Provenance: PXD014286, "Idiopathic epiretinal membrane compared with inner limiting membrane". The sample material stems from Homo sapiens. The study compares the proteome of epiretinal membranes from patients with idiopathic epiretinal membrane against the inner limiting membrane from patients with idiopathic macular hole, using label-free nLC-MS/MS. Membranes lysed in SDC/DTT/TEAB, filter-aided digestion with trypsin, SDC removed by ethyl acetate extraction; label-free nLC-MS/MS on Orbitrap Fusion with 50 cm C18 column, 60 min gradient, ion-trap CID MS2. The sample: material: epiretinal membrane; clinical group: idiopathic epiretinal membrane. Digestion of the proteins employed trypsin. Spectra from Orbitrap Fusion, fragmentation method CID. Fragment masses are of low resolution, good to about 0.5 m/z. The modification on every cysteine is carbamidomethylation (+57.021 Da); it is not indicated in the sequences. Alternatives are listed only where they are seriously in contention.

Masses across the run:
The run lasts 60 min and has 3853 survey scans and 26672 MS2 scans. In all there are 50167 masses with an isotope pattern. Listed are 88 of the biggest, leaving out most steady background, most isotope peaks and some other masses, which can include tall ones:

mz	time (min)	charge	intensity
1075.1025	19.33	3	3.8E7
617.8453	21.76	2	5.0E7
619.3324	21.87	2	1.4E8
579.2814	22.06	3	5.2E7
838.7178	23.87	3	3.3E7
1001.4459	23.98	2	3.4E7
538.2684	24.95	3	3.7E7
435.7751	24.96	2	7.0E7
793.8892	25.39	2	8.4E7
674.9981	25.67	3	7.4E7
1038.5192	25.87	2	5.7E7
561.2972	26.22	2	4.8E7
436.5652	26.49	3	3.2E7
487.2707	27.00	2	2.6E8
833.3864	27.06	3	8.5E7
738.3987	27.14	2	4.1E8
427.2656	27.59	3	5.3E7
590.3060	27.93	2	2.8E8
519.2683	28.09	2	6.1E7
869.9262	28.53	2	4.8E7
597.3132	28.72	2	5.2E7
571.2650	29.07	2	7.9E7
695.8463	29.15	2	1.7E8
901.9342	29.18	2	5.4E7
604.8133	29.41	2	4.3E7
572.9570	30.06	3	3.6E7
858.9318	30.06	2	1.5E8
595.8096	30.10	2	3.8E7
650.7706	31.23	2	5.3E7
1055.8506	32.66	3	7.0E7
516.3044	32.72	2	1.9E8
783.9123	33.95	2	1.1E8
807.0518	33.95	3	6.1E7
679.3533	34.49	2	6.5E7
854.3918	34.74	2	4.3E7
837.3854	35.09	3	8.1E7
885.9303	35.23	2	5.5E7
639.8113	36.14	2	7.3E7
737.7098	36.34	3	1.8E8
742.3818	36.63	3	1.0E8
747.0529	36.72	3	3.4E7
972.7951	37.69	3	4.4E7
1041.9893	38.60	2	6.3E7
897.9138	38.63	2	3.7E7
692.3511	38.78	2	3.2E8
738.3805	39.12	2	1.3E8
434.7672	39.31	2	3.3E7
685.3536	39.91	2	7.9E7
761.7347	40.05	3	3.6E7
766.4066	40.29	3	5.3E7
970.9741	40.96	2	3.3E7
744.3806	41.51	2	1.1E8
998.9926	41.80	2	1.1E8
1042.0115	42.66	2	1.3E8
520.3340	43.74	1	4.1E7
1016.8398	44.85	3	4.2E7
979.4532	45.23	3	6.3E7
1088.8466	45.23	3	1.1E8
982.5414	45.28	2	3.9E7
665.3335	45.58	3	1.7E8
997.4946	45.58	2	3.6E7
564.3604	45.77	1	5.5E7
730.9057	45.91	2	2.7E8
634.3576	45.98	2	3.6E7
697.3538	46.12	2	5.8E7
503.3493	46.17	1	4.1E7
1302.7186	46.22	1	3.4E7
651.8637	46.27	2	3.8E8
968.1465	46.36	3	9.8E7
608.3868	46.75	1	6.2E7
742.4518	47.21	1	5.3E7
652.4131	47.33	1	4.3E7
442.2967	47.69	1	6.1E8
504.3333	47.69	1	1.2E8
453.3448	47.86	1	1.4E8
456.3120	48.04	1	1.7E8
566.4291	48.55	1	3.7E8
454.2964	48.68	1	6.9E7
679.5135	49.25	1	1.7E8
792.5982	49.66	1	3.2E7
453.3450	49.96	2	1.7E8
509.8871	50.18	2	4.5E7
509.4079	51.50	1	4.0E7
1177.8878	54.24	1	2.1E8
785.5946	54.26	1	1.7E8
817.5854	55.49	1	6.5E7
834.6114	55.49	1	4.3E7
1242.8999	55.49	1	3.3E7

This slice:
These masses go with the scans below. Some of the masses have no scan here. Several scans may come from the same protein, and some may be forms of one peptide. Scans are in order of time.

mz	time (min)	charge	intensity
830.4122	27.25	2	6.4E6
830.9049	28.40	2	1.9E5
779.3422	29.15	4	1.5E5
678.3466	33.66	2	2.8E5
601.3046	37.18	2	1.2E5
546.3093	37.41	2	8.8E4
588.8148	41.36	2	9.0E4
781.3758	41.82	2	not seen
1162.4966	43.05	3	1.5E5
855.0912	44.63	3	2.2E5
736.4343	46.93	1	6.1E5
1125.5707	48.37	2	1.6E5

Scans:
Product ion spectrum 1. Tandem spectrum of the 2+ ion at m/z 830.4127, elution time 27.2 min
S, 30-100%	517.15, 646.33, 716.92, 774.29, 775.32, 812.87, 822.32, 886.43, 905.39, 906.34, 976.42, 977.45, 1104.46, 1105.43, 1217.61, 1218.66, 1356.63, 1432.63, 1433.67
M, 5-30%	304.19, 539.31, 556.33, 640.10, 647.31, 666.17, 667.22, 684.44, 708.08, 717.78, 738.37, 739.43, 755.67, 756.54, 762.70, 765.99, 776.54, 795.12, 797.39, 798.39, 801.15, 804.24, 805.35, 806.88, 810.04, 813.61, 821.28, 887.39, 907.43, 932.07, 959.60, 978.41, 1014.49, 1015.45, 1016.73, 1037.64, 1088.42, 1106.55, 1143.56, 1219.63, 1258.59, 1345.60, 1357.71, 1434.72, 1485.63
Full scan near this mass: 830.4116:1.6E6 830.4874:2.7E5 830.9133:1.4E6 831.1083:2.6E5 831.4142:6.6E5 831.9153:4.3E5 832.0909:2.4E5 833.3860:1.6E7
Best candidate: VQSQLQAMQENVER [99%]
From: Laminin subunit alpha-5 (LAMA5, O15230)
Assigned peaks:
y2 304.19
y4 517.15
b5-NH3 539.31
b5 556.33
y5 646.33
y5 M+1 647.31
b6-NH3 667.22
b6 684.44
y12++ 716.92
b7-NH3 738.37
y6 774.29
y6 M+1 775.32
precursor-H2O++ 821.28
b8 886.43
y7 905.39
y8 976.42
y8 M+1 977.45
b9 1014.49
y9 1104.46
y9 M+1 1105.43
b10 1143.56
y10 1217.61
y10 M+1 1218.66
y11 1345.60
b12 1356.63
b12 M+1 1357.71
y12 1432.63
y12 M+1 1433.67
b13 1485.63

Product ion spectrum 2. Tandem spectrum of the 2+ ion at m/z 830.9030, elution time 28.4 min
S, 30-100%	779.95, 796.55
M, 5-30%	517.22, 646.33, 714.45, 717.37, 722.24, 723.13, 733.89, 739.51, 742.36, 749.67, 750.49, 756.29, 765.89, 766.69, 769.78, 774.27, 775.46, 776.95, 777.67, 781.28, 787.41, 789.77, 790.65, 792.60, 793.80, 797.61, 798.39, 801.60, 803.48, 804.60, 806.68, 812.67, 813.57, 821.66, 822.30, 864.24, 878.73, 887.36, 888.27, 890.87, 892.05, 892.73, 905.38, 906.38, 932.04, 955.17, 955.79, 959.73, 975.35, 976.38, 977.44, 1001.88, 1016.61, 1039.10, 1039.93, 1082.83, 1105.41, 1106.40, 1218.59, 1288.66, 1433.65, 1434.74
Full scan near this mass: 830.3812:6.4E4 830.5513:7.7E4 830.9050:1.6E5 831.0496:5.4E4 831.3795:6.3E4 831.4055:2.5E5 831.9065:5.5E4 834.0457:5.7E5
Against scan 1, the neutral mass is about 0.98 Da heavier. The peaks in common include that scan's y4, y5, y6, y7, y8 and y12++.
Best candidate: VQSQLQ(+0.98)AMQENVER [95%]
From: Laminin subunit alpha-5 (LAMA5, O15230)
Assigned peaks:
y4 517.22
y5 646.33
y12++ 717.37
y6 774.27
y13++ 781.28
b8 887.36
y7 905.38
y7 M+1 906.38
y8 976.38
y8 M+1 977.44
y9 1105.41
y9 M+1 1106.40
y10 1218.59
y12 1433.65
y12 M+1 1434.74

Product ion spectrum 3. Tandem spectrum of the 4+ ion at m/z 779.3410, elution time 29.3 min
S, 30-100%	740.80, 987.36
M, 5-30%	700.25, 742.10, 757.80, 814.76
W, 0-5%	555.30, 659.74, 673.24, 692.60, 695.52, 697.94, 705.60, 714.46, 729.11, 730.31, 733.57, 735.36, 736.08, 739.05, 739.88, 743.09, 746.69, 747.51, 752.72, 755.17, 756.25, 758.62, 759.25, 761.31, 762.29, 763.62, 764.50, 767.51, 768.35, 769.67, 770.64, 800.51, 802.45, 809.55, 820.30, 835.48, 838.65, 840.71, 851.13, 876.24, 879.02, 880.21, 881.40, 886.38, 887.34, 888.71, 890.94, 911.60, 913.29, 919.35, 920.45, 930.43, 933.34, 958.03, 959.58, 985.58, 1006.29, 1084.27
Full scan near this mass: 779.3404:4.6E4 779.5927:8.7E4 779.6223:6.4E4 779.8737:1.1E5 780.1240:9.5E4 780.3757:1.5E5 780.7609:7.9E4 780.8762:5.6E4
Best candidate: RKQDDADQDMMM(+15.99)AGM(+15.99)ASQAAQEAEINAR [25%] / RKQDDADQDM(+15.99)M(+15.99)MAGMASQAAQEAEINAR [15%] / RKQDDADQDM(+15.99)MM(+15.99)AGMASQAAQEAEINAR [15%] / RKQDDADQDMM(+15.99)M(+15.99)AGMASQAAQEAEINAR [10%] / something unlisted [35%]
The site of the modification is ambiguous.
From: Laminin subunit gamma-1 (LAMC1, P11047), if the peptide is right
Assigned peaks, assuming the first:
b6 714.46
y7 802.45
y8 930.43

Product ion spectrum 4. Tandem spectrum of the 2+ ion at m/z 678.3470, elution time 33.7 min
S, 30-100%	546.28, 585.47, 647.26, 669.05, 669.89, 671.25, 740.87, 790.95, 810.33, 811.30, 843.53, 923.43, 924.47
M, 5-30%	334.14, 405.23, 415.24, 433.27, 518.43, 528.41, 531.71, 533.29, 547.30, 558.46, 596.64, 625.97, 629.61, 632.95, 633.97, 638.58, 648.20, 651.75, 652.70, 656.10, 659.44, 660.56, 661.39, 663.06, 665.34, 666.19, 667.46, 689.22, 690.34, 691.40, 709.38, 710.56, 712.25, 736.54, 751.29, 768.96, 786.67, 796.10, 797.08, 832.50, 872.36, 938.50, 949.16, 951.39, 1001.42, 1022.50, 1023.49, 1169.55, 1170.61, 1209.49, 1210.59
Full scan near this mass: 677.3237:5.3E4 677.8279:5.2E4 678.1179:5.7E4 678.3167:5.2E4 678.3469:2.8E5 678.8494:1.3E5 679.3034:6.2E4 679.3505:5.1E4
Best candidate: SVFVLYNQEEK [99%]
From: Nidogen-1 (NID1, P14543)
Assigned peaks:
b3 334.14
y3 or a4 405.23
b4-H2O 415.24
b4 433.27
y4 533.29
b5 546.28
b5 M+1 547.30
y9++ 585.47
y5 647.26
y5 M+1 648.20
precursor-H2O++ 669.05
b6 709.38
b6 M+1 710.56
y6 810.33
y6 M+1 811.30
y7 923.43
y7 M+1 924.47
b8 951.39
y8 1022.50
y8 M+1 1023.49
y9 1169.55
y9 M+1 1170.61
b10 1209.49
b10 M+1 1210.59

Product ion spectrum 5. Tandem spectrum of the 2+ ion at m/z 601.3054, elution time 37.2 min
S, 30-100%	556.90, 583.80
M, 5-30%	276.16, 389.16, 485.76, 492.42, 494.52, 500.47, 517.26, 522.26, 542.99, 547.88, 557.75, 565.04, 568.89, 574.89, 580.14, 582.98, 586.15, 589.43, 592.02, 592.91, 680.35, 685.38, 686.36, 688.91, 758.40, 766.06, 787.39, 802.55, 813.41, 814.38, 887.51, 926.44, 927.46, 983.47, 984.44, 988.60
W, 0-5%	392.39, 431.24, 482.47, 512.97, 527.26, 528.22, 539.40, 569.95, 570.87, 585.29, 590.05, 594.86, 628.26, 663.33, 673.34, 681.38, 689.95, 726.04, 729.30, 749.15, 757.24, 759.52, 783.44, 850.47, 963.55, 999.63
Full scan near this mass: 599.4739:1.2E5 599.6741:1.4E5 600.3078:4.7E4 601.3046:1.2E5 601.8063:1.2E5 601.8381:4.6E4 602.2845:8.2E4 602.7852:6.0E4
Best candidate: VHWVYQLGEA [99%]
From: Laminin subunit alpha-5 (LAMA5, O15230)
Assigned peaks:
y3 276.16
y4 389.16
y5 517.26
b4 522.26
y9-H2O++ 542.99
b9++ 556.90
y6-NH3 663.33
y6 680.35
y6 M+1 681.38
b5 685.38
b5 M+1 686.36
b6 813.41
b7 926.44
b7 M+1 927.46
b8 983.47
b8 M+1 984.44

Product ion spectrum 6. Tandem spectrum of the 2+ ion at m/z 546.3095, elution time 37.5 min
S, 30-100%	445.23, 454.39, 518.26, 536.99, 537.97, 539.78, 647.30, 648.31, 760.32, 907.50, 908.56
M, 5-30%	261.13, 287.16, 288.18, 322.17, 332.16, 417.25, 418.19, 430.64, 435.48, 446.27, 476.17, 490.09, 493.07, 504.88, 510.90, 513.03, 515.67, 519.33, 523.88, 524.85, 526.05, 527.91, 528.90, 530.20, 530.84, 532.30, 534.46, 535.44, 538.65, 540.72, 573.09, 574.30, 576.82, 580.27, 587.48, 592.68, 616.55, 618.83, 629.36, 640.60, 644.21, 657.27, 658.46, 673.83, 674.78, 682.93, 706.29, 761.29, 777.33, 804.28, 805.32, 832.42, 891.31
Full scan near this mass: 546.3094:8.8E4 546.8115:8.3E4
Best candidate: LAFIETELR [99%]
From: Leucine-rich repeat, immunoglobulin-like domain and transmembrane domain-containing protein 1 (LRIT1, Q9P2V4)
Assigned peaks:
y2 288.18
b3 332.16
y3 417.25
y3 M+1 418.19
b4 445.23
b4 M+1 446.27
y7++ 454.39
y4 518.26
y4 M+1 519.33
precursor-H2O++ 536.99
b5 574.30
y5 647.30
y5 M+1 648.31
b6-H2O 657.27
b6-H2O M+1 658.46
y6 760.32
y6 M+1 761.29
y7 907.50

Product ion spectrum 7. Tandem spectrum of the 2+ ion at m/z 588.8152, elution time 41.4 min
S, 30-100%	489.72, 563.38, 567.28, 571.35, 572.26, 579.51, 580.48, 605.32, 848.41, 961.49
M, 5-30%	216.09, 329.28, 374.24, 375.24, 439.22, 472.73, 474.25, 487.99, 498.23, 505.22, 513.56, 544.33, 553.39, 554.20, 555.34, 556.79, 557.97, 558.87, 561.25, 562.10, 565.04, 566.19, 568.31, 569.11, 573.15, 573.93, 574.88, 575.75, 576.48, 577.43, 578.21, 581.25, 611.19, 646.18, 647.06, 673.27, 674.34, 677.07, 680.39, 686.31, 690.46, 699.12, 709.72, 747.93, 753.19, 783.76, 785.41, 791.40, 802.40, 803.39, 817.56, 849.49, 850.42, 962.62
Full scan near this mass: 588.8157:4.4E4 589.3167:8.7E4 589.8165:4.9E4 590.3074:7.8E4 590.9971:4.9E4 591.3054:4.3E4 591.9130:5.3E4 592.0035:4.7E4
Best candidate: TNIGWMVSLR [99%]
From: Hepatocyte growth factor (HGF, P14210)
Assigned peaks:
b2 216.09
b3 329.28
y3 375.24
y4 474.25
precursor-H2O++ 579.51
y5 605.32
b6-NH3 686.31
y6 791.40
b7 802.40
b7 M+1 803.39
y7 848.41
y7 M+1 849.49
y8 961.49
y8 M+1 962.62

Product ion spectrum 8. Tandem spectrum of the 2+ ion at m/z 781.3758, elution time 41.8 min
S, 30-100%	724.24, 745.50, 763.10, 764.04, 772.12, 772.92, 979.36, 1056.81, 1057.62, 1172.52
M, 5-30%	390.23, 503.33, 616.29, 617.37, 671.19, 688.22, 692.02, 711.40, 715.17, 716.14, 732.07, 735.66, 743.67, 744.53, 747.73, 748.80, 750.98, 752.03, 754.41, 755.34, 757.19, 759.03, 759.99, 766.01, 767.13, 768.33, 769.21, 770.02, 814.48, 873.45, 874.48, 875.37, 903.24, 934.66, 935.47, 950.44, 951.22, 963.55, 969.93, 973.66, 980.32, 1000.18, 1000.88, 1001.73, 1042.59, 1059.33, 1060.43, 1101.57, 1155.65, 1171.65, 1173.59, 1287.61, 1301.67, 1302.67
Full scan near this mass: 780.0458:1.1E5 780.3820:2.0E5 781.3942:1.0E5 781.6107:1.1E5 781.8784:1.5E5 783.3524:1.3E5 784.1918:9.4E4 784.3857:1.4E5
Best candidate: MEAENLEQ(+0.98)LIDQK [85%] / MEAEN(+0.98)LEQLIDQK [10%]
The site of the modification is ambiguous.
From: Laminin subunit gamma-1 (LAMC1, P11047)
Assigned peaks, assuming the first:
y3 390.23
y4 503.33
y5 or y10++ 616.29
y6 745.50
precursor-H2O++ 772.12
y7 874.48
y7 M+1 875.37
y9 1101.57
b10 1172.52
b10 M+1 1173.59
b11 1287.61
y11 1301.67
y11 M+1 1302.67

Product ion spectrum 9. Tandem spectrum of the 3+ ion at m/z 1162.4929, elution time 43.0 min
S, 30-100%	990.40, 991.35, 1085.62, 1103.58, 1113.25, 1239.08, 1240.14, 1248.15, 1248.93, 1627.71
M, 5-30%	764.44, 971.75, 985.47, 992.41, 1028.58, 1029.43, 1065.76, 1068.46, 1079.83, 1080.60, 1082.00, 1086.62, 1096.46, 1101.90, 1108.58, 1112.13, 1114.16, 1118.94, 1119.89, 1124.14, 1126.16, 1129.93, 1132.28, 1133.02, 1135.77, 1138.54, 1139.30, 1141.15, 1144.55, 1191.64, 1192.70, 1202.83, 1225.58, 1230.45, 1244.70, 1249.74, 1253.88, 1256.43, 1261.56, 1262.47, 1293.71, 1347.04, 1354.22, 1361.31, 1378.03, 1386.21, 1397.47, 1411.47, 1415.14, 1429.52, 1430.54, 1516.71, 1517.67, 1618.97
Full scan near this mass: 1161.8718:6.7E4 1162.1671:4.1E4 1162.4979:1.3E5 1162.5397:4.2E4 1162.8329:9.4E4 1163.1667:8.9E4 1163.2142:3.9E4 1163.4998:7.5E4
Best candidate: CAPGYFHFPLCQ(+0.98)LCGCSPAGTLPEGCDEAGR [55%] / CAPGYFHFPLCQLCGCSPAGTLPEGCDEAGR with an M+1 precursor [20%] / something unlisted [25%]
Either deamidation, or the instrument picked a heavier isotope.
From: Laminin subunit alpha-5 (LAMA5, O15230), if the peptide is right
Assigned peaks, assuming the first:
y7 764.44
b16++ 985.47
y9 990.40
y9 M+1 991.35
y20++ or b18-H2O++ 1068.46
y29+++ 1085.62
y10 1103.58
b19++ 1113.25
y23++ 1253.88
y12 1261.56
y14 1429.52
y14 M+1 1430.54
y15 1516.71
y15 M+1 1517.67
y29++ or b29++ 1627.71

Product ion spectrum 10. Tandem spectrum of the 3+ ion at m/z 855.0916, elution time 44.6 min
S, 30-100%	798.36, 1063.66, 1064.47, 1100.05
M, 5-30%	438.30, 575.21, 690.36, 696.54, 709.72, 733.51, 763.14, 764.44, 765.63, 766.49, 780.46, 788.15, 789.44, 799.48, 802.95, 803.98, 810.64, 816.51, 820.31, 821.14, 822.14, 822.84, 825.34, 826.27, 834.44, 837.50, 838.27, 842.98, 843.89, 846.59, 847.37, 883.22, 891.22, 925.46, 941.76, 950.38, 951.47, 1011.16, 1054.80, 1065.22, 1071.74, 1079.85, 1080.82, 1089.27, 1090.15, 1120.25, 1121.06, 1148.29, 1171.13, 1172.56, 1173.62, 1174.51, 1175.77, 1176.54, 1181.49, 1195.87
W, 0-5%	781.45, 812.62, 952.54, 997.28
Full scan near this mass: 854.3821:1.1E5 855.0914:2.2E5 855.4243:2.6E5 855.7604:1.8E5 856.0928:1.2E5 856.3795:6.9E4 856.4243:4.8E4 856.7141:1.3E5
Best candidate: VPQIPFGSSVHIEPYTELYHYS [65%] / something unlisted [35%]
From: Nidogen-1 (NID1, P14543), if the peptide is right
Assigned peaks:
b4 438.30
b11++ 575.21
b13++ 696.54
a8 798.36
b21+++ 820.31
y21+++ 822.14
b17++ or y16++ 941.76
y18++ 1063.66
y19++ 1120.25
b20++ 1148.29
y9 1172.56

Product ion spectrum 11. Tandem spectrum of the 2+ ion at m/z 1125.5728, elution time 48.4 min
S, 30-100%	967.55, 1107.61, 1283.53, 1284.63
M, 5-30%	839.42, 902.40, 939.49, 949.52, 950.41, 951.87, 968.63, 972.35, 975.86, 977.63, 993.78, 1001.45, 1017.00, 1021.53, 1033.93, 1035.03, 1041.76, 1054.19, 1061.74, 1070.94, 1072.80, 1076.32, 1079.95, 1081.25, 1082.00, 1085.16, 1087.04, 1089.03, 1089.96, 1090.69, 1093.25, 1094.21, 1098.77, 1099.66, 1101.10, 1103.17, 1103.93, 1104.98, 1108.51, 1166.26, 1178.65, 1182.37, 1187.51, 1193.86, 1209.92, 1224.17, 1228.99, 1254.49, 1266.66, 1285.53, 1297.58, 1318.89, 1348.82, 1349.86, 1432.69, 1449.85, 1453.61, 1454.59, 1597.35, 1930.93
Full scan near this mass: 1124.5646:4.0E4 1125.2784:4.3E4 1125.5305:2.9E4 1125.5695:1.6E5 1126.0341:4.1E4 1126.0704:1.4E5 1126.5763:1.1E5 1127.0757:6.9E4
Best candidate: ILVQDDLGLPNGLTFDAFSSQ [70%] / something unlisted [30%]
From: Nidogen-1 (NID1, P14543), if the peptide is right
Assigned peaks:
y8 902.40
a9 939.49
b9-H2O 949.52
b9 967.55
b9 M+1 968.63
b11 1178.65
y12 1283.53
y12 M+1 1284.63
b13 1348.82
b13 M+1 1349.86
b14-NH3 1432.69
b14 1449.85
y14 1453.61
y14 M+1 1454.59

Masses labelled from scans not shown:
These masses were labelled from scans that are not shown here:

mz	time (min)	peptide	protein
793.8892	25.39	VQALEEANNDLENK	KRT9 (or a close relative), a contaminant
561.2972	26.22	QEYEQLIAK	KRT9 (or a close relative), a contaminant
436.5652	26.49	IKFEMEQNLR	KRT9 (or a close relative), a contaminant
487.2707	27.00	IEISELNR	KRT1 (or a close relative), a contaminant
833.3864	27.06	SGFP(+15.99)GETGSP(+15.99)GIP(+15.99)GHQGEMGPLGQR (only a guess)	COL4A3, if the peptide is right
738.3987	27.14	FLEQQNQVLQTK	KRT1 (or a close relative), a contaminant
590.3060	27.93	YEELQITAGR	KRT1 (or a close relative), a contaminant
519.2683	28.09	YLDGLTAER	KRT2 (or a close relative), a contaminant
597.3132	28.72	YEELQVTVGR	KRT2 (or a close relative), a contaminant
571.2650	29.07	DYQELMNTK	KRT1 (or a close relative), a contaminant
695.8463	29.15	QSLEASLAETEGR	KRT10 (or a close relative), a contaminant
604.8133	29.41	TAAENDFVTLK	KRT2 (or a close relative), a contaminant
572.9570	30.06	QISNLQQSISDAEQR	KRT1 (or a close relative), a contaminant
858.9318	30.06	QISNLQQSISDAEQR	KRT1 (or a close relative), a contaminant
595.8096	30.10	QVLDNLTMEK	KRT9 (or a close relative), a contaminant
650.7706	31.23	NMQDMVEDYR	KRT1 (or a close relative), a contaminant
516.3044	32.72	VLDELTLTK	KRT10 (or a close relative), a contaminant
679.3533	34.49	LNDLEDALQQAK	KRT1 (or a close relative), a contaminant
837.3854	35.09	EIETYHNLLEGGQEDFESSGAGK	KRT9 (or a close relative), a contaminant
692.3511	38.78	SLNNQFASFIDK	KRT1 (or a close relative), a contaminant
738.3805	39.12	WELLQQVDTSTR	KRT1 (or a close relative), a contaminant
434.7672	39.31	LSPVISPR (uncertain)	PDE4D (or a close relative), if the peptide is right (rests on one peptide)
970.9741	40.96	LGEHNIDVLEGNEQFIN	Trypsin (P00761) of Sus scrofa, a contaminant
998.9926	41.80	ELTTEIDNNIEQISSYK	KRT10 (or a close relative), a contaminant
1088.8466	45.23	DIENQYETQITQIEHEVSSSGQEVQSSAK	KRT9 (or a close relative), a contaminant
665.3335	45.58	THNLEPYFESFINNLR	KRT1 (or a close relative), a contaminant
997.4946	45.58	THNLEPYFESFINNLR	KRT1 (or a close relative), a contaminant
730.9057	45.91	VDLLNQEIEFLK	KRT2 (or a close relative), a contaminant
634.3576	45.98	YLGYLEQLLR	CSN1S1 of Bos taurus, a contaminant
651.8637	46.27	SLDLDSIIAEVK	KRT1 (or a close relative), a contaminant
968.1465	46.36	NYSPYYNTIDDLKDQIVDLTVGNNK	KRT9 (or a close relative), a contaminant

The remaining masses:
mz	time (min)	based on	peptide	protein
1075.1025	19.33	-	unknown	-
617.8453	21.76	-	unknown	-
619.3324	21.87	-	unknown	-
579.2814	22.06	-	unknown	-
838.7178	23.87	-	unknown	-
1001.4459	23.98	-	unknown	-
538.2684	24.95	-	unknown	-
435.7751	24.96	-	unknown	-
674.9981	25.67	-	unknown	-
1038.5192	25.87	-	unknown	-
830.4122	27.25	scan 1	VQSQLQAMQENVER	LAMA5
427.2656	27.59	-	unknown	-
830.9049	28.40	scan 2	VQSQLQ(+0.98)AMQENVER	LAMA5
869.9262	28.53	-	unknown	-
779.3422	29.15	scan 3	RKQDDADQDMMM(+15.99)AGM(+15.99)ASQAAQEAEINAR (only a guess)	LAMC1, if the peptide is right
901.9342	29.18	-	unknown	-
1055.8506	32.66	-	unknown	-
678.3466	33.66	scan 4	SVFVLYNQEEK	NID1
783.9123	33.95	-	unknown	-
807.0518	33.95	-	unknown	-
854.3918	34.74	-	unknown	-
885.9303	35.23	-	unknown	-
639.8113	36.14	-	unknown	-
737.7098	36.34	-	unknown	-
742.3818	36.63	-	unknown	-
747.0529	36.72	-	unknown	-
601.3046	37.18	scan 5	VHWVYQLGEA	LAMA5
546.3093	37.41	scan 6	LAFIETELR	LRIT1
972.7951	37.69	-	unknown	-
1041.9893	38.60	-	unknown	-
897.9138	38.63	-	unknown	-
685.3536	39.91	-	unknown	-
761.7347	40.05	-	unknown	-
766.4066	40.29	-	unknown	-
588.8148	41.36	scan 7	TNIGWMVSLR	HGF
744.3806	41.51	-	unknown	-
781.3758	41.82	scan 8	MEAENLEQ(+0.98)LIDQK (site uncertain)	LAMC1
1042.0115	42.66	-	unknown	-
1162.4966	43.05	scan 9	CAPGYFHFPLCQ(+0.98)LCGCSPAGTLPEGCDEAGR (uncertain)	LAMA5, if the peptide is right
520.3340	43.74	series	likely a PEG-type polymer or detergent, in a series 44.026 Da apart in neutral mass	-
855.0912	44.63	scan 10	VPQIPFGSSVHIEPYTELYHYS (uncertain)	NID1, if the peptide is right
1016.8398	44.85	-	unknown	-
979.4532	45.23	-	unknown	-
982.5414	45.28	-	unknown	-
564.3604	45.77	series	likely a PEG-type polymer or detergent, in a series 44.026 Da apart in neutral mass	-
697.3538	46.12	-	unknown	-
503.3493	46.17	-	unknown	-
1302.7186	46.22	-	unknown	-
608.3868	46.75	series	likely a PEG-type polymer or detergent, in a series 44.026 Da apart in neutral mass	-
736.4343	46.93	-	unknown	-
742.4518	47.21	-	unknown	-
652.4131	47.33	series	likely a PEG-type polymer or detergent, in a series 44.026 Da apart in neutral mass	-
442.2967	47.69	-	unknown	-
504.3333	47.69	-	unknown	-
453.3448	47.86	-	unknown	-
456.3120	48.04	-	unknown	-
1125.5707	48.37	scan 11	ILVQDDLGLPNGLTFDAFSSQ (uncertain)	NID1, if the peptide is right
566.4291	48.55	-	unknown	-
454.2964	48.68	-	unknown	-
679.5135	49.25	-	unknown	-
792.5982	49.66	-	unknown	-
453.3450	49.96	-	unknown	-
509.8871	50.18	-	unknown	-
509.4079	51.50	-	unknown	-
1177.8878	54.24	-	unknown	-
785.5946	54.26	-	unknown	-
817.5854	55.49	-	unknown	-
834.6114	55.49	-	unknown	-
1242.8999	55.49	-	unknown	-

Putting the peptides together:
- Scans 1, 2 and 5: 2 peptides of Laminin subunit alpha-5 (LAMA5, O15230). These scans cover residues 2646-2659 and 2804-2813 of its 3695 residues. Scan 9 may belong here too.